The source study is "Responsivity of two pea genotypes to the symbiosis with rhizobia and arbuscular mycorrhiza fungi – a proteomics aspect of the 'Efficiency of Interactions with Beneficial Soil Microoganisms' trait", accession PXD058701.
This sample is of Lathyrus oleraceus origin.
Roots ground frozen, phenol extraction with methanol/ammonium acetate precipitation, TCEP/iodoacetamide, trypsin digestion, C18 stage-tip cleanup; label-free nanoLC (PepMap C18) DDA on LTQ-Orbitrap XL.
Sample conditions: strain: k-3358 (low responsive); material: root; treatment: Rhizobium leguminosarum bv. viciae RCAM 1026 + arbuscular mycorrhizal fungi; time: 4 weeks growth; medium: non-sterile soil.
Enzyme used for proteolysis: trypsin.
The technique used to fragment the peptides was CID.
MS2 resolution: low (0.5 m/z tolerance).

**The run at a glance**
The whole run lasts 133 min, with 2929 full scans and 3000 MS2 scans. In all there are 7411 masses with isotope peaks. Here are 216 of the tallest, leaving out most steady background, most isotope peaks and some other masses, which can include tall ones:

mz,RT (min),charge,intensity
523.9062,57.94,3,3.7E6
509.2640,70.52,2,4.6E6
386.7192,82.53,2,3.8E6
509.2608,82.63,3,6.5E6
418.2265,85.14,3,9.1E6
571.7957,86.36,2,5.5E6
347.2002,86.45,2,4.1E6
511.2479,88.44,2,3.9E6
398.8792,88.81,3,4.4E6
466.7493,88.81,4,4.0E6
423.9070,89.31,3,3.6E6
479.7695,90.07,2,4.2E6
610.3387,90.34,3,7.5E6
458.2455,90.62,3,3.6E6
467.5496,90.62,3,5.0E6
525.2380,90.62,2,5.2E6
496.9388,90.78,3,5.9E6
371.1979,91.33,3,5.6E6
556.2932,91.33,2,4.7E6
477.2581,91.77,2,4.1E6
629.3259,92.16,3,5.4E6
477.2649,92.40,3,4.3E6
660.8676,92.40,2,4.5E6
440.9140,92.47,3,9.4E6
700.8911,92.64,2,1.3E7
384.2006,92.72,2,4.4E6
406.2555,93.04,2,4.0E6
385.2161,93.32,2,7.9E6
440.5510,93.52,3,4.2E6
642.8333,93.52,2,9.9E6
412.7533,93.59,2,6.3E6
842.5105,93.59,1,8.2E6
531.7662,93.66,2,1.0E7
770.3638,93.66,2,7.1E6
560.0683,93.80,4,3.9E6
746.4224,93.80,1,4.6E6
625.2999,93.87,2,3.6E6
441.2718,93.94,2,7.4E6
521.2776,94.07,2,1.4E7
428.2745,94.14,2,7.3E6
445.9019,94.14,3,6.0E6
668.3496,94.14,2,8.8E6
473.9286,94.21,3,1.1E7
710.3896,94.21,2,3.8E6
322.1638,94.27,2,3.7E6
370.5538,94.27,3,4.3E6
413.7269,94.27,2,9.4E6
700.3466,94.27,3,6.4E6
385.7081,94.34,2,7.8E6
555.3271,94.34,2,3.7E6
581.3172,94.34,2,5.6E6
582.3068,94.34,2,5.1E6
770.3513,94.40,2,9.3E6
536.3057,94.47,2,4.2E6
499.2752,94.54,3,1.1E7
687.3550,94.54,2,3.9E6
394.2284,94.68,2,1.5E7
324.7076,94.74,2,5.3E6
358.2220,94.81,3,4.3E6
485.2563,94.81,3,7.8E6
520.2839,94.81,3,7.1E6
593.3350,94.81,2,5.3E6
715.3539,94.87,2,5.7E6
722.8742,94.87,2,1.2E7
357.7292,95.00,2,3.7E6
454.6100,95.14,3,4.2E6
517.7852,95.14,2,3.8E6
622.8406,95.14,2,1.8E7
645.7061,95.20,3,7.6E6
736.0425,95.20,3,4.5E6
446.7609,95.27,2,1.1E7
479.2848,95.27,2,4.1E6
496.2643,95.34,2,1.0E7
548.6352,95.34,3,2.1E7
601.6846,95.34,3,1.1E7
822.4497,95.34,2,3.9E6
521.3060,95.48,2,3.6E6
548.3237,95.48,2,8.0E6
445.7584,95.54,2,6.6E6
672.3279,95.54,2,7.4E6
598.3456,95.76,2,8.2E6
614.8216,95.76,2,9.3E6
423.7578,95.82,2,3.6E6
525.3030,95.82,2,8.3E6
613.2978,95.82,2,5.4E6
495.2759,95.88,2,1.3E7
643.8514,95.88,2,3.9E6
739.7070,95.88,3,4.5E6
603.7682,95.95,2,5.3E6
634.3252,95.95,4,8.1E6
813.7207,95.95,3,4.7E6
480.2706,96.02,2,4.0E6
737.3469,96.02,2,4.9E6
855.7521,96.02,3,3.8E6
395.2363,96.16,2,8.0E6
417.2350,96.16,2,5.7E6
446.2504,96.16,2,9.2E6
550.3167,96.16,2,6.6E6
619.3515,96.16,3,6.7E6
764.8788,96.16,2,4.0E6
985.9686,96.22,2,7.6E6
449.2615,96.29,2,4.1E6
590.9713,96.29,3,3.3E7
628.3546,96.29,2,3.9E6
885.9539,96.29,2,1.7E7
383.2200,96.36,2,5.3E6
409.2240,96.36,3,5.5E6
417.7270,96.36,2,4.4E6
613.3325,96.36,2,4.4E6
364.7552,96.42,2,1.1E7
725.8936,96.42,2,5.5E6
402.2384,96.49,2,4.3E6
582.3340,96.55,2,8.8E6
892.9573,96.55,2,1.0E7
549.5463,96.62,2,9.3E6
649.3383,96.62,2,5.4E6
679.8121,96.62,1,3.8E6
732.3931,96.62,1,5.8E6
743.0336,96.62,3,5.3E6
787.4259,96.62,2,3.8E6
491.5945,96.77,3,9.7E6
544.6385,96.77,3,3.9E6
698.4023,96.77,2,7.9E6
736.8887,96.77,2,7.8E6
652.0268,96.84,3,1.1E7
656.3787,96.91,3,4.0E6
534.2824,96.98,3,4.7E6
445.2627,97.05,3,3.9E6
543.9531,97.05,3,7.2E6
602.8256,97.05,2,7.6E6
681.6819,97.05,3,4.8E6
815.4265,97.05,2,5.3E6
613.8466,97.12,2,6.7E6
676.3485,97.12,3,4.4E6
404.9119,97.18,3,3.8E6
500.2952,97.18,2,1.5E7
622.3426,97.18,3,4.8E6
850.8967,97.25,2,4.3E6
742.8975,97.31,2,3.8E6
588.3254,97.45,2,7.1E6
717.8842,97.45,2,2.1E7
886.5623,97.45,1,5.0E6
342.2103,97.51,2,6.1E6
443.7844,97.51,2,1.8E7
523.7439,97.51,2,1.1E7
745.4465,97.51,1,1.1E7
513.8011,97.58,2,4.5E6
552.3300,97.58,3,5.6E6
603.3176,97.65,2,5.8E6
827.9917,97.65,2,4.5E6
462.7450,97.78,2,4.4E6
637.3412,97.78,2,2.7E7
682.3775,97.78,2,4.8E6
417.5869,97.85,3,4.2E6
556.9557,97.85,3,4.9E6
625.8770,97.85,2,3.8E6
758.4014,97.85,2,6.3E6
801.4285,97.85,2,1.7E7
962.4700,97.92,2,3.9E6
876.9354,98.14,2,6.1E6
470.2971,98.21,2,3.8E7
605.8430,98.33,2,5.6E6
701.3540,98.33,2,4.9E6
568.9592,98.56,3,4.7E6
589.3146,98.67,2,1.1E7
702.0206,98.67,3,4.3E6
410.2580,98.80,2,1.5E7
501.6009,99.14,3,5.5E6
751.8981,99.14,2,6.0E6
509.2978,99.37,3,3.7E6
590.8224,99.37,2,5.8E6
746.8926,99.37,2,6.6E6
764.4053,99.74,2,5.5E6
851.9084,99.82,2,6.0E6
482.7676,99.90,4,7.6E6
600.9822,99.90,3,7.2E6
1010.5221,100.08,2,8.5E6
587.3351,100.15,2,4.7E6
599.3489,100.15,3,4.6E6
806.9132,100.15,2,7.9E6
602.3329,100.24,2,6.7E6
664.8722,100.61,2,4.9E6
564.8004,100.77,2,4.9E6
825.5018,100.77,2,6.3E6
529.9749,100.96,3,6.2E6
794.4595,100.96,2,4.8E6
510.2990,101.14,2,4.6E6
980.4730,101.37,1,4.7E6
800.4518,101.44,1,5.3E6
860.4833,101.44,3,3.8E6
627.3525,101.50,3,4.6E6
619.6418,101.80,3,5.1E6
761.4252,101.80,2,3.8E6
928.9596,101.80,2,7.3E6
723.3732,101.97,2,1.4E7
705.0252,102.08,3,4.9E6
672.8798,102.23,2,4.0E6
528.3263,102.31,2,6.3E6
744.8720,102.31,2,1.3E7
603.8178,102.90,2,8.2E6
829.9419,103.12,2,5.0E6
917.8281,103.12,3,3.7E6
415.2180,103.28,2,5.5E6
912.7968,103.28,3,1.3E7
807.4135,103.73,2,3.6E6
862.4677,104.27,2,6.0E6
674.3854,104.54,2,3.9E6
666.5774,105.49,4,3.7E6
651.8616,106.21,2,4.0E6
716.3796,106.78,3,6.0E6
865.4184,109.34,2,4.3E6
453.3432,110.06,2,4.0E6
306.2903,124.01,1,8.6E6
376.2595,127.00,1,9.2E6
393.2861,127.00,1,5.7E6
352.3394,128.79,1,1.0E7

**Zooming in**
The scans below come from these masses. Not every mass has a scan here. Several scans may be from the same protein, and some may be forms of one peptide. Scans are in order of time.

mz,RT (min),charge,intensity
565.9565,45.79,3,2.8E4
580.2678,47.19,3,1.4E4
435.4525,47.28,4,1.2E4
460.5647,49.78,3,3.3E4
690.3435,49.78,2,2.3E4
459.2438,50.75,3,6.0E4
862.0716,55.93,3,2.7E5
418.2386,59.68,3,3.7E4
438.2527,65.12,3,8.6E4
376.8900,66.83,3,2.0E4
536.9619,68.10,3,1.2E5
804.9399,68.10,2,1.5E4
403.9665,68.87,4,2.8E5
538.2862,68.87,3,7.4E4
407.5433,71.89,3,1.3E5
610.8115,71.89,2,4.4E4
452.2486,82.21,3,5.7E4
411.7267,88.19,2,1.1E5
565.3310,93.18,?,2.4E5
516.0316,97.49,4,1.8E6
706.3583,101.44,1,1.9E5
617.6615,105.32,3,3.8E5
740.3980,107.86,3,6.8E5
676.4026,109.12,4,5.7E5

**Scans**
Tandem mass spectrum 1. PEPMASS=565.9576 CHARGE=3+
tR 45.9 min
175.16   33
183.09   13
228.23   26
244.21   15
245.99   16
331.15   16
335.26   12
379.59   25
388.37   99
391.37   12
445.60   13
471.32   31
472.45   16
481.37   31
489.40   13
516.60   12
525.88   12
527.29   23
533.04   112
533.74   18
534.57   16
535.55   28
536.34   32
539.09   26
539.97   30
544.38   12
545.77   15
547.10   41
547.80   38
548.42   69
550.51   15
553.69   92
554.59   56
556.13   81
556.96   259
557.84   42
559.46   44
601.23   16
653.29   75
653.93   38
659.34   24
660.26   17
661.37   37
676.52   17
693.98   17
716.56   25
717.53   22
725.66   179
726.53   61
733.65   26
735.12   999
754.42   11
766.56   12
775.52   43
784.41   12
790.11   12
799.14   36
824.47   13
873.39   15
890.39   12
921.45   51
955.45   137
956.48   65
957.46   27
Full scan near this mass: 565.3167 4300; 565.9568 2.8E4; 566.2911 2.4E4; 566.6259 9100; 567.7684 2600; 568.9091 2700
Fragment annotation:
y6: 661.37
y7^2: 388.37
y9^2: 481.37
y12^2: 653.29
y13^2: 735.12
y14^2: 799.14
y14^3: 533.04
b2: 228.23
b8: 921.45
Candidate sequences:
#1 VKYSQEADNPTKSTK, near certain

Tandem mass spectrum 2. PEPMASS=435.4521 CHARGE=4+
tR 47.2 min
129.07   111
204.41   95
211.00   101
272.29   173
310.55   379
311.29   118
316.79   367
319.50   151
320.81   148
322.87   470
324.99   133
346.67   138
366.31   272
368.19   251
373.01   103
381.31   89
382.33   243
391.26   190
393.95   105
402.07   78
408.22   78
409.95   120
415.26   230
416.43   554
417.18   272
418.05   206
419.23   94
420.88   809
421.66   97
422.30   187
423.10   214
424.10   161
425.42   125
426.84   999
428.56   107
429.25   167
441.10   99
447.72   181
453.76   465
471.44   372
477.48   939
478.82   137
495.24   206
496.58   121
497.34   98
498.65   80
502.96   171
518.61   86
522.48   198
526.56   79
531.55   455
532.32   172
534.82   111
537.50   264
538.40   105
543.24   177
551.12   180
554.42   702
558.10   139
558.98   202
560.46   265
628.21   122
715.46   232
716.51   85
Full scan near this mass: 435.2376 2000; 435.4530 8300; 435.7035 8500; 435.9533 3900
Fragment annotation:
y3: 381.31
y4: 495.24
y9^2: 502.96
y10^2: 560.46
b3: 408.22
b10^2: 554.42
b12^3: 453.76
b13^2: 715.46
b13^3: 477.48
y1-H2O: 129.07
y8^3 or y5^2: 316.79
Candidate sequences:
#1 HRNPDDGSIDHNAYK, near certain

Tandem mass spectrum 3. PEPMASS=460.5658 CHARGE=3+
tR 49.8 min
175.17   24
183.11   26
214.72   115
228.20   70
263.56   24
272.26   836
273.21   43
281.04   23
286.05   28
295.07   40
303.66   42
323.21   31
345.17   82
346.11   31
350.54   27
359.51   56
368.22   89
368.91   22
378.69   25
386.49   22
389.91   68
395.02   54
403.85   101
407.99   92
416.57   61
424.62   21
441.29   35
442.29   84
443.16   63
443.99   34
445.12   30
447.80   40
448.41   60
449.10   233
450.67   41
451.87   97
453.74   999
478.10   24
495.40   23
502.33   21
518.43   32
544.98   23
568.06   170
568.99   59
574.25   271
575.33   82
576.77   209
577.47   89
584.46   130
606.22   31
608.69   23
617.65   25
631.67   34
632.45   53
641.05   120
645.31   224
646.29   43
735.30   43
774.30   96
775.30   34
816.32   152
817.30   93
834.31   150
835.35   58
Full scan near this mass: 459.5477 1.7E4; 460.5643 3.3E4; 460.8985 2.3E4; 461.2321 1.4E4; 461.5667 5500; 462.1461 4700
Relative to scan 1, this peptide measures about 316.18 Da lighter. Shared peaks include that scan's b2. Moved by the same mass, divided by the ion's charge: scan 1's y6 to 345.17 (y3 here), y9^2 to 323.21 (y6^2 here), y12^2 to 495.40 (y9^2 here), y13^2 to 576.77 (y10^2 here), y14^2 to 641.05 (y11^2 here).
Fragment annotation:
y3: 345.17
y5: 574.25
y6: 645.31
y6^2: 323.21
y7: 774.30
y8^2: 451.87
y9^2: 495.40
y10^2: 576.77
y11^2: 641.05
b2: 228.20
b5: 606.22
b6: 735.30
b6^2: 368.22
b7^2: 403.85
y4-NH3: 442.29
y5 isotope: 575.33
y6 isotope: 646.29
y7 isotope: 775.30
Candidate sequences:
#1 VKYSQEADNPTK, near certain

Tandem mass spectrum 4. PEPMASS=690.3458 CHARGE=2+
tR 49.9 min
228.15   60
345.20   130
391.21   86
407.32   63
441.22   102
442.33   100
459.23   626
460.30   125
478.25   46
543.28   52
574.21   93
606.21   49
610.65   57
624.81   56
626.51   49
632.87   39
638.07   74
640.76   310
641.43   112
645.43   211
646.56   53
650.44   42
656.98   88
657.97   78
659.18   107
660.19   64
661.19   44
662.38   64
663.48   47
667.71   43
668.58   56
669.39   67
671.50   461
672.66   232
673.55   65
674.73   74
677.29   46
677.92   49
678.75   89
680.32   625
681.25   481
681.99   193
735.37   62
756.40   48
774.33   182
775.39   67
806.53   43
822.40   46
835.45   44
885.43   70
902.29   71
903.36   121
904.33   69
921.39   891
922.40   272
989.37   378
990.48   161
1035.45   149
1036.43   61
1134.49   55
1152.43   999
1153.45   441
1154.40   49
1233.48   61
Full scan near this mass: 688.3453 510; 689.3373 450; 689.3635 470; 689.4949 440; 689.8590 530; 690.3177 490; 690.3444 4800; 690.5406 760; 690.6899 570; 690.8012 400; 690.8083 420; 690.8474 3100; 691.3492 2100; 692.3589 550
The same neutral mass as scan 3, at another charge and at about the same time. Shared peaks include that scan's b2, b5, b6, y3, y5, y6, y7 and y11^2.
Fragment annotation:
y3: 345.20
y4: 459.23
y5: 574.21
y6: 645.43
y7: 774.33
y9: 989.37
y10: 1152.43
y11^2: 640.76
b2: 228.15
b3: 391.21
b4: 478.25
b5: 606.21
b6: 735.37
b8: 921.39
b9: 1035.45
b11: 1233.48
y4-H2O: 441.22
y7-H2O: 756.40
y8-NH3: 885.43
y10-H2O: 1134.49
b8-H2O: 903.36
y6 isotope: 646.56
y7 isotope: 775.39
b8 isotope: 922.40
y9 isotope: 990.48
b9 isotope: 1036.43
y10 isotope: 1153.45
Candidate sequences:
#1 VKYSQEADNPTK, near certain

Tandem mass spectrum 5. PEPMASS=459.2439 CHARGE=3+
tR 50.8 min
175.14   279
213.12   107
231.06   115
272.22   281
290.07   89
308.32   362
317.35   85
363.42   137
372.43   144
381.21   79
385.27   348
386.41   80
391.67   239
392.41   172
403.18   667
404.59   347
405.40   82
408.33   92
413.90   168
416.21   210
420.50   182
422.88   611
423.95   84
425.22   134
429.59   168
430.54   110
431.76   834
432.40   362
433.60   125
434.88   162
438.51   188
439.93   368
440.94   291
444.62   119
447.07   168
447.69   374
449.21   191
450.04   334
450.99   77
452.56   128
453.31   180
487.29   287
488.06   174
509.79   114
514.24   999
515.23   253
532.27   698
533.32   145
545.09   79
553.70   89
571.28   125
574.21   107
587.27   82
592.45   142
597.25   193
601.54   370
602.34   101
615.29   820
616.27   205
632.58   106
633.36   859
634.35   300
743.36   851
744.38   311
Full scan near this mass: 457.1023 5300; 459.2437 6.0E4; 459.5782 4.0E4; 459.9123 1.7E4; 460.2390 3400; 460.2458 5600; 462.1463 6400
Fragment annotation:
y1: 175.14
y2: 290.07
y3: 403.18
y4: 532.27
y5: 633.36
y5^2: 317.35
y6^2: 381.21
y7^2: 431.76
y9^2: 553.70
b3: 385.27
b4: 514.24
b5: 615.29
b5^2: 308.32
b6: 743.36
b7^2: 422.88
b10^2: 601.54
b5-H2O: 597.25
b6^2 or y6-H2O^2: 372.43
b8^2 or y8-H2O^2: 487.29
b3 isotope: 386.41
y4 isotope: 533.32
b5 isotope: 616.27
y5 isotope: 634.35
b6 isotope: 744.38
Candidate sequences:
#1 LRDETKTEIDR, near certain

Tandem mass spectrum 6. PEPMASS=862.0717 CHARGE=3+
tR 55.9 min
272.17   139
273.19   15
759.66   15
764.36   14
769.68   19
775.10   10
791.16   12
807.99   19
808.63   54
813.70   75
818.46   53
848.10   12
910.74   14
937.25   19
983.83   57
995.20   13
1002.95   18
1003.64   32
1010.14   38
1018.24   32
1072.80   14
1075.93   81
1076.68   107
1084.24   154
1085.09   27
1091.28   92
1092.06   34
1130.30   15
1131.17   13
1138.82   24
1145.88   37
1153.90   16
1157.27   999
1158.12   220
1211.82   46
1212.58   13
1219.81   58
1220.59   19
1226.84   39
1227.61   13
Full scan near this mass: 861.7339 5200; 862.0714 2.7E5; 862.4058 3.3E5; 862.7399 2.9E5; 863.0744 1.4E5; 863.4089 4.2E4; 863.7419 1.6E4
Fragment annotation: no ion series assigned
Candidate sequences: unassigned

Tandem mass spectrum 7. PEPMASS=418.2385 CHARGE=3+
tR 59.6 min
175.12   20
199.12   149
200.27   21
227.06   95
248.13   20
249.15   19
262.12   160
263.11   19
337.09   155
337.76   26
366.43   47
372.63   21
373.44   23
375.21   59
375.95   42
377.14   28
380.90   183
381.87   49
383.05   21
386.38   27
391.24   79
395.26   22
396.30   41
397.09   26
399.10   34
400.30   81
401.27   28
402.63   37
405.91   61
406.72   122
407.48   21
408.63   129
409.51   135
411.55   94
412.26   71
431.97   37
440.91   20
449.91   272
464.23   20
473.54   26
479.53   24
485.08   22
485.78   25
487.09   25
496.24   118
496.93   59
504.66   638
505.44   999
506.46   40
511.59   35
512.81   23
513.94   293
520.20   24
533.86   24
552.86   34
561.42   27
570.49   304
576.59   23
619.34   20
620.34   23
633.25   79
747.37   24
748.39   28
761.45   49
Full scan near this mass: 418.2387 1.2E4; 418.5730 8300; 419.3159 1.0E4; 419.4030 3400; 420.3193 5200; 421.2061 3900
Fragment annotation:
y1: 175.12
y2: 262.12
y3: 391.24
y5: 633.25
y6: 761.45
y7^2: 449.91
y8^2: 513.94
y9^2: 570.49
b2: 227.06
b5: 620.34
b8^2: 496.24
a2: 199.12
b3-H2O or y8-H2O^3: 337.09
y9^3 or y6^2: 380.90
y4 or y8-H2O^2: 504.66
Candidate sequences:
#1 LLQHKELESR, near certain

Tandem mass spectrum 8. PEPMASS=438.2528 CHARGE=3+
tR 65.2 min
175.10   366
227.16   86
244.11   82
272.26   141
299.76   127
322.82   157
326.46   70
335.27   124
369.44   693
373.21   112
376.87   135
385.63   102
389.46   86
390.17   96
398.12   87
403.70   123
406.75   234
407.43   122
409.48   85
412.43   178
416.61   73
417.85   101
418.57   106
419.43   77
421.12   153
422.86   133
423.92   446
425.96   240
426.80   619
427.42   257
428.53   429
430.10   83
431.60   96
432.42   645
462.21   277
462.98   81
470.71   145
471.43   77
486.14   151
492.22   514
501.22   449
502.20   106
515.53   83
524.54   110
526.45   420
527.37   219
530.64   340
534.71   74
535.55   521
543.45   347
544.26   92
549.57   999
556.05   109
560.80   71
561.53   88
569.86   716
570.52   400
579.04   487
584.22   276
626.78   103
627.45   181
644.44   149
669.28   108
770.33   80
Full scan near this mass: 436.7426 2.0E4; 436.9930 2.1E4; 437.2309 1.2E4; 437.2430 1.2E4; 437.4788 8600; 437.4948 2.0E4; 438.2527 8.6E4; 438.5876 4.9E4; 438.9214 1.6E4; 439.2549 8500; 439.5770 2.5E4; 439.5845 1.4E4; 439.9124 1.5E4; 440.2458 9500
Fragment annotation:
y1: 175.10
y4: 543.45
y5: 644.44
y5^2: 322.82
y7^2: 406.75
y8^2: 470.71
y9^2: 535.55
b2: 244.11
b3: 373.21
b4: 501.22
b5^2: 299.76
b6: 669.28
b6^2: 335.27
b7: 770.33
b7^2: 385.63
b9^2: 492.22
b10^2: 569.86
b10-H2O^2: 560.80
precursor-H2O^3: 432.42
b4 isotope: 502.20
y4 isotope: 544.26
Candidate sequences:
#1 SREQPATVLRR, near certain

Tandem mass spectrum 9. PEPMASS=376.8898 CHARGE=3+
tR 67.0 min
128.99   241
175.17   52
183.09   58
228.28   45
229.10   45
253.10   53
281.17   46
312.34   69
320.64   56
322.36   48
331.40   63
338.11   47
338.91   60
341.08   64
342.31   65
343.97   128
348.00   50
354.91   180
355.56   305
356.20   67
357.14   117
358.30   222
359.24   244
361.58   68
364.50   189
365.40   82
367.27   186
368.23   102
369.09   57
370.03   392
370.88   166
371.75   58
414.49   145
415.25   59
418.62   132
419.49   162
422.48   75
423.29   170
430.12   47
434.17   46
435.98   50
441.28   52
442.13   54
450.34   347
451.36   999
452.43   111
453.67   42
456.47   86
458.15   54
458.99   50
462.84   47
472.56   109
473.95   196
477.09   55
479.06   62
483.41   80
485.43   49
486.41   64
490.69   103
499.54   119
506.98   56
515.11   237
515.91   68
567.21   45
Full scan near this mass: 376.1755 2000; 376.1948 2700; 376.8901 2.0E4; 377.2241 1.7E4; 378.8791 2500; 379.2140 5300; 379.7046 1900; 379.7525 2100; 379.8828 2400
Fragment annotation: no ion series assigned
Candidate sequences: unidentified

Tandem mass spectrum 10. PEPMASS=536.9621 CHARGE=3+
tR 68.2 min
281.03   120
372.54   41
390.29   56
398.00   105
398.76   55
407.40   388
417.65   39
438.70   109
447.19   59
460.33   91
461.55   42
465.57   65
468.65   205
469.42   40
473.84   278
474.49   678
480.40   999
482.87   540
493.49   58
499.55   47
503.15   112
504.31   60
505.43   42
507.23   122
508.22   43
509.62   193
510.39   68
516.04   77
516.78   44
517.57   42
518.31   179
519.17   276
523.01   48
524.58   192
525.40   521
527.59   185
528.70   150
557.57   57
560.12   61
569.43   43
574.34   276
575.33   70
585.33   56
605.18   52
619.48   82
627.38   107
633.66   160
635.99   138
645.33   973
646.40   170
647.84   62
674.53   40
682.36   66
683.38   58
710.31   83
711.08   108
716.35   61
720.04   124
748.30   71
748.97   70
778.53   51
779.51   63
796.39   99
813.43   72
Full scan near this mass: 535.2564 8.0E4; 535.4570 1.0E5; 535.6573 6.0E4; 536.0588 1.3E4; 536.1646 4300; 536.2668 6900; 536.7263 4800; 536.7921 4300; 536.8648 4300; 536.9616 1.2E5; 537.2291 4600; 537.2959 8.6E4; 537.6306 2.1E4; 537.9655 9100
Fragment annotation:
y5: 574.34
y6: 645.33
y7: 716.35
y8: 813.43
y8^2: 407.40
y11^2: 585.33
y12^2: 635.99
y14^2: 720.04
y14^3: 480.40
b7: 682.36
b8: 796.39
b10^2: 482.87
b11^2: 518.31
b13^2: 619.48
b10-H2O^2: 473.84
y5 isotope: 575.33
y6 isotope: 646.40
Candidate sequences:
#1 IGPATNKNPAATTQPK, near certain

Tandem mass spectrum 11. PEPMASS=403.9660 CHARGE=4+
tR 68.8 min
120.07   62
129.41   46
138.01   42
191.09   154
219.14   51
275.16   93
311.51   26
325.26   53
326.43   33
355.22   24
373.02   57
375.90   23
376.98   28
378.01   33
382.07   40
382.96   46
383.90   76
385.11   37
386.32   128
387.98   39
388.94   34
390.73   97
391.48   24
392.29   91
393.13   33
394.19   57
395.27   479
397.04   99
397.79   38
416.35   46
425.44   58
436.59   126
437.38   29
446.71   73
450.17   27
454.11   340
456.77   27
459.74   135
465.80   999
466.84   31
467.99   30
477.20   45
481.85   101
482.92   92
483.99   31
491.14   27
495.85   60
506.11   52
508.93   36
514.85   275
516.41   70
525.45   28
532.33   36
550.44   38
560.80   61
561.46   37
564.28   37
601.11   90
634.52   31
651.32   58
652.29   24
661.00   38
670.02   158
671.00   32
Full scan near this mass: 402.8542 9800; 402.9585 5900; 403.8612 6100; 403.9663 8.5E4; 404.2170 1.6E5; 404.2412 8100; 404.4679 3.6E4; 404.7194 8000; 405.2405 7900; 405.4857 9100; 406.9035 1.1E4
Fragment annotation:
y2: 275.16
y4: 477.20
y5: 564.28
y6: 651.32
y11^2: 601.11
y13^3: 465.80
y14^3: 514.85
b2: 219.14
b9^2: 481.85
b13^2: 670.02
a2: 191.09
b4-H2O or y11-H2O^3: 395.27
imm(F): 120.07
y6 isotope: 652.29
Candidate sequences:
#1 AFGHHVTVISSSDKK, near certain

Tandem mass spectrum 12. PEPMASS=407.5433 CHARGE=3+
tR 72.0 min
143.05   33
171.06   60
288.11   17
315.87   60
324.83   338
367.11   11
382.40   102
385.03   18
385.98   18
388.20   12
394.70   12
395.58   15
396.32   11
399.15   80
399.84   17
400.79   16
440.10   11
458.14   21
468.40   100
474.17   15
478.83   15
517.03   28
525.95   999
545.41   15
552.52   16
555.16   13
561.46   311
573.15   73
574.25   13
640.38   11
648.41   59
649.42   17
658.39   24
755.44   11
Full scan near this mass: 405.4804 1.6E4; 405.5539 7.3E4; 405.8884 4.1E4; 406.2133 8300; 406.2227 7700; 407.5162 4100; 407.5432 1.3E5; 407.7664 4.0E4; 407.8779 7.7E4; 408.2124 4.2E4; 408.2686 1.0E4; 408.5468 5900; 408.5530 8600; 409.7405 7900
Fragment annotation:
y5: 648.41
y5^2: 324.83
y6^2: 382.40
y8^2: 468.40
y9^2: 525.95
y10^2: 561.46
b2: 171.06
b5: 458.14
b6: 573.15
y5-H2O^2: 315.87
a2: 143.05
b6 isotope: 574.25
y5 isotope: 649.42
Candidate sequences:
#1 VADGDDPYIKK, toss-up
#2 VADGDDPYLKK, toss-up
These differ only by I and L, which have the same mass.

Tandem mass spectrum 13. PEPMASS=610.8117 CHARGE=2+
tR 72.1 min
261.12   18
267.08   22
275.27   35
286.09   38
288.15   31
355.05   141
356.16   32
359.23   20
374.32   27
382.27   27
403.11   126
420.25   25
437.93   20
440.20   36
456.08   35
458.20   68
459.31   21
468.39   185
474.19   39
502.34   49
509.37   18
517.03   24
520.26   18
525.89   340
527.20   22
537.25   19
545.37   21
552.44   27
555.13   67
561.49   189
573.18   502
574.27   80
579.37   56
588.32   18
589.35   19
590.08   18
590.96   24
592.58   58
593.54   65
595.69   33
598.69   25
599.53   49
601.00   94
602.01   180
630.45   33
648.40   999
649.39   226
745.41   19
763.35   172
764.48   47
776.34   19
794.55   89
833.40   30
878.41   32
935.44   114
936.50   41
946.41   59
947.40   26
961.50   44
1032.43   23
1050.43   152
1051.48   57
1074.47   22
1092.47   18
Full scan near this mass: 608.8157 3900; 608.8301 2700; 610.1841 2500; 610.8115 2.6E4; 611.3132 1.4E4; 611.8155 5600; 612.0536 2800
Fragment annotation:
y2: 275.27
y5: 648.40
y6: 763.35
y6^2: 382.27
y7: 878.41
y8: 935.44
y8^2: 468.39
y9: 1050.43
y9^2: 525.89
y10^2: 561.49
b3: 286.09
b5: 458.20
b6: 573.18
b8: 833.40
b9: 946.41
b10: 1074.47
y6-H2O: 745.41
y9-H2O: 1032.43
b6-H2O: 555.13
precursor-H2O^2: 602.01
b5 isotope: 459.31
b6 isotope: 574.27
y5 isotope: 649.39
y6 isotope: 764.48
y8 isotope: 936.50
b9 isotope: 947.40
y9 isotope: 1051.48
Candidate sequences:
#1 VADGDDPYIKK, toss-up
#2 VADGDDPYLKK, toss-up
These differ only by I and L, which have the same mass.

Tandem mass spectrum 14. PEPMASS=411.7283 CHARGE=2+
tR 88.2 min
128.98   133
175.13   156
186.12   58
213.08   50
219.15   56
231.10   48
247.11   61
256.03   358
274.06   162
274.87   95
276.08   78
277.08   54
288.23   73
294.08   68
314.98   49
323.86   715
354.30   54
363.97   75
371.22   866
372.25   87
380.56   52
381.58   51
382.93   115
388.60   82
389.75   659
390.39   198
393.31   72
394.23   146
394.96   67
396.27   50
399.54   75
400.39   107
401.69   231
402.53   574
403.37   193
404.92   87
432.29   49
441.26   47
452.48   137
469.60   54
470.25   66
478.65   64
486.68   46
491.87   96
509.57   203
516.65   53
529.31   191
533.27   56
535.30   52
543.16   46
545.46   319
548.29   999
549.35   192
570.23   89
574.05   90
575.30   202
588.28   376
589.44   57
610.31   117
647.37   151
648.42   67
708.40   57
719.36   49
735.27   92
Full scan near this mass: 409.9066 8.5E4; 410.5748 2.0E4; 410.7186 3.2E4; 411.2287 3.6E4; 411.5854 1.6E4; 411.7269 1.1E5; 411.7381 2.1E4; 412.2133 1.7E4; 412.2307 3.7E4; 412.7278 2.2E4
Fragment annotation: no ion series assigned
Candidate sequences: unidentified

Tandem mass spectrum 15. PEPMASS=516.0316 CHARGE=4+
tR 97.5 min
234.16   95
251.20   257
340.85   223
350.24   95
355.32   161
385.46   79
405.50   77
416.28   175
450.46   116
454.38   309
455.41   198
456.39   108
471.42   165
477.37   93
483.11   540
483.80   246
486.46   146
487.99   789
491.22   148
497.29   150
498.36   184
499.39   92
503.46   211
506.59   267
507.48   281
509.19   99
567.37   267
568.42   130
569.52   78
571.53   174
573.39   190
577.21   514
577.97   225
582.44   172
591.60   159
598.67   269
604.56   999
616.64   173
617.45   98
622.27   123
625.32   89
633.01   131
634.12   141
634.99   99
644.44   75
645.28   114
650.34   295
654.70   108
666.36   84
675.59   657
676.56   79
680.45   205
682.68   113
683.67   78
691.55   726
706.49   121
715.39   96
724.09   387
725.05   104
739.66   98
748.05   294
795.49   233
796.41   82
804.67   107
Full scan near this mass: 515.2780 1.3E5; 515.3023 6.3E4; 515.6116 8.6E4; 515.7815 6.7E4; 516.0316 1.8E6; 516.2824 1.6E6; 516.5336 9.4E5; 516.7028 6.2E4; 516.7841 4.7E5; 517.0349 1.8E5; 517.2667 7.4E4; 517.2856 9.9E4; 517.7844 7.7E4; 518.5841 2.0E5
Fragment annotation:
y4: 454.38
y5: 567.37
y6: 680.45
y7: 795.49
y11^2: 633.01
y12^2: 706.49
y15^3: 604.56
b2: 251.20
b3: 350.24
b5: 650.34
b9^2: 577.21
b9^3: 385.46
b10^2: 634.12
b11^2: 691.55
b12^2: 748.05
b13^2: 804.67
y5 isotope: 568.42
y7 isotope: 796.41
Candidate sequences:
#1 IHVYHFNQNLDLLHIGK, near certain

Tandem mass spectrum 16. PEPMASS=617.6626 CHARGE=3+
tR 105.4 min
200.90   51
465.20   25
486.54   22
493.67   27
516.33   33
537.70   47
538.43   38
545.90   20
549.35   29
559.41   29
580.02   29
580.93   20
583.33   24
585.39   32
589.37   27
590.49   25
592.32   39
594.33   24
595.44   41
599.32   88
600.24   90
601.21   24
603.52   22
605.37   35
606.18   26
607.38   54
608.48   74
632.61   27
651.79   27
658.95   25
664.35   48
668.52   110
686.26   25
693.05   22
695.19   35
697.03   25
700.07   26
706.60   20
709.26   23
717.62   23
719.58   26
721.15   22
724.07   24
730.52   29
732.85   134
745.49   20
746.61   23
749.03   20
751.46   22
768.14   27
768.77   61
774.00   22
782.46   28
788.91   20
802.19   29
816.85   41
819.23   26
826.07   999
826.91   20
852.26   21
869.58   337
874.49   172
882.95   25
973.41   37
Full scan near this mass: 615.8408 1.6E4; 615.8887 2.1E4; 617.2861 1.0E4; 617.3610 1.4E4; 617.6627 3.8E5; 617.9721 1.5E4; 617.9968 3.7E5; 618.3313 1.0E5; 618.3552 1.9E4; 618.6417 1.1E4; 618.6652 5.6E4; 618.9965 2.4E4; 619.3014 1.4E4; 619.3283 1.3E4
Fragment annotation:
y4: 549.35
y5: 664.35
y9^2: 559.41
y11^2: 668.52
y12^2: 732.85
y14^2: 826.07
y15^2: 869.58
b5: 516.33
Candidate sequences:
#1 LSDAESMIVLKDFLNR, near certain

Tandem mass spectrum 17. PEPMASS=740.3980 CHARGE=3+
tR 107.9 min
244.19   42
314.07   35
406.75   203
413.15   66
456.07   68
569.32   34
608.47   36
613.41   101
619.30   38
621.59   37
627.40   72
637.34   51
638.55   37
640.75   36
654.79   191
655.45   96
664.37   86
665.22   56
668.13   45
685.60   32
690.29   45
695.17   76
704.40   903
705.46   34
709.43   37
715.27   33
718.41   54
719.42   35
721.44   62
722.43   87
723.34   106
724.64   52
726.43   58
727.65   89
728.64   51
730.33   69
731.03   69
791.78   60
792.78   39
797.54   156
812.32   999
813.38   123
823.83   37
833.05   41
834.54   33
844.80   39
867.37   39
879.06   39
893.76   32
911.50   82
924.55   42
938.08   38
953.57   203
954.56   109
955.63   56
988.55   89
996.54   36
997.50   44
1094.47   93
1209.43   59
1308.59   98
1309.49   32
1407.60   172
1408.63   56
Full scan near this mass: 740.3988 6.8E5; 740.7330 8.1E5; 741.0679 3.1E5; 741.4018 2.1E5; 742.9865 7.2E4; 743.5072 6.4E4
Fragment annotation:
y2: 244.19
y6: 715.27
y7: 812.32
y7^2: 406.75
y8: 911.50
y13^2: 727.65
y14^2: 791.78
y17^2: 953.57
b3: 314.07
b6: 637.34
b10: 1094.47
b11: 1209.43
b12: 1308.59
b12^2: 654.79
b13: 1407.60
b13^2: 704.40
b17^2: 924.55
b18^2: 988.55
y7 isotope: 813.38
b12 isotope: 1309.49
b13 isotope: 1408.63
Candidate sequences:
#1 SLIPLLEQAEDVVPDDLQPK, near certain

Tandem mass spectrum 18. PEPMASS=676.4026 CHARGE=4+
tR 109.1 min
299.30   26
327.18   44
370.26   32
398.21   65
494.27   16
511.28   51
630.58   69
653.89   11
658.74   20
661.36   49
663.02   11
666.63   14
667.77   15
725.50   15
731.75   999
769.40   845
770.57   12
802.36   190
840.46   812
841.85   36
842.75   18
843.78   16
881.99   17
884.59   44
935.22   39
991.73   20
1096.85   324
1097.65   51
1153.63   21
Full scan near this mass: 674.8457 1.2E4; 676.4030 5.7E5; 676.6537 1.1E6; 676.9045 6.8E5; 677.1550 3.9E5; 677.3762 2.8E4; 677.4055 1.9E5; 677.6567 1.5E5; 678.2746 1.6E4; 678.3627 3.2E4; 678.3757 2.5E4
Fragment annotation:
y16^2: 884.59
y17^2: 935.22
y18^3: 661.36
y20^2: 1096.85
y21^2: 1153.63
y21^3: 769.40
y22^3: 802.36
y23^3: 840.46
b3: 299.30
b4: 398.21
b5: 511.28
a4: 370.26
b14^2 or y20^3: 731.75
Candidate sequences:
#1 AINVIPLLTPAVMEKIEAVVQTKPK, very likely

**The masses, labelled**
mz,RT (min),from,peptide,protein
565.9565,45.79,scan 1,VKYSQEADNPTKSTK,60S ribosomal protein L17B (A0A9D4WR25)
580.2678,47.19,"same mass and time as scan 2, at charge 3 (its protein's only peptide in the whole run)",HRNPDDGSIDHNAYK,RNA helicase (A0A9D4YFG1) (rests on one peptide)
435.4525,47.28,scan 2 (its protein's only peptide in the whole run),HRNPDDGSIDHNAYK,RNA helicase (A0A9D4YFG1) (rests on one peptide)
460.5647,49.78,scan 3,VKYSQEADNPTK,60S ribosomal protein L17B (A0A9D4WR25)
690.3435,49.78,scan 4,VKYSQEADNPTK,60S ribosomal protein L17B (A0A9D4WR25)
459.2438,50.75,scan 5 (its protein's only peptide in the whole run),LRDETKTEIDR,Uncharacterized protein (A0A9D4XKY1) (rests on one peptide)
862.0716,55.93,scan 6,unlabelled,-
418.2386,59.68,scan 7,LLQHKELESR,26S proteasome regulatory subunit S10B B (A0A9D4WJW7)
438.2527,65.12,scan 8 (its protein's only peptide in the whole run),SREQPATVLRR,Isocitrate lyase (A0A9D4Y472) (rests on one peptide)
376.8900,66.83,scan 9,unlabelled,-
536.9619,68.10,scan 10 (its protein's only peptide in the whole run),IGPATNKNPAATTQPK,Polyadenylate-binding protein rbp45 (A0A9D5BPB5) (rests on one peptide)
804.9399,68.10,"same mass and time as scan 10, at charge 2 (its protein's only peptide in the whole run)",IGPATNKNPAATTQPK,Polyadenylate-binding protein rbp45 (A0A9D5BPB5) (rests on one peptide)
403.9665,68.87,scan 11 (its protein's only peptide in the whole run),AFGHHVTVISSSDKK,Coumarine and phenylpropanoid biosynthesis (A0A9D5AAD5) (rests on one peptide)
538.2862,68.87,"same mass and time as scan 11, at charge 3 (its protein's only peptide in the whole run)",AFGHHVTVISSSDKK,Coumarine and phenylpropanoid biosynthesis (A0A9D5AAD5) (rests on one peptide)
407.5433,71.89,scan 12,VADGDDPYIKK (I or L uncertain),Nucleoside-triphosphatase (P52914)
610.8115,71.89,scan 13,VADGDDPYIKK (I or L uncertain),Nucleoside-triphosphatase (P52914)
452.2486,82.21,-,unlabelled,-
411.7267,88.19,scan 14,unlabelled,-
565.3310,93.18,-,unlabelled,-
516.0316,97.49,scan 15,IHVYHFNQNLDLLHIGK,Nucleoside-triphosphatase (P52914)
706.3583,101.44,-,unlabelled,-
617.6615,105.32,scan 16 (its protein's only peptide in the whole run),LSDAESMIVLKDFLNR,"NADH dehydrogenase [ubiquinone] iron-sulfur protein 1, mitochondrial (A0A9D4WSZ6) (rests on one peptide)"
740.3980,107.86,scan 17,SLIPLLEQAEDVVPDDLQPK,Nucleoside-triphosphatase (P52914)
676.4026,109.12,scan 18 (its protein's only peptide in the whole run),AINVIPLLTPAVMEKIEAVVQTKPK,Probable voltage-gated potassium channel subunit beta (A0A9D4W4P0) (rests on one peptide)

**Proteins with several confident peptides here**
- Scans 1, 3 and 4: 2 peptides of 60S ribosomal protein L17B (KIW84_052879, A0A9D4WR25). These scans cover residues 2-16 of its 182 residues.
- Scans 12, 13, 15 and 17: 3 peptides of Nucleoside-triphosphatase (P52914). These scans cover residues 57-73, 98-117 and 218-228 of its 455 residues.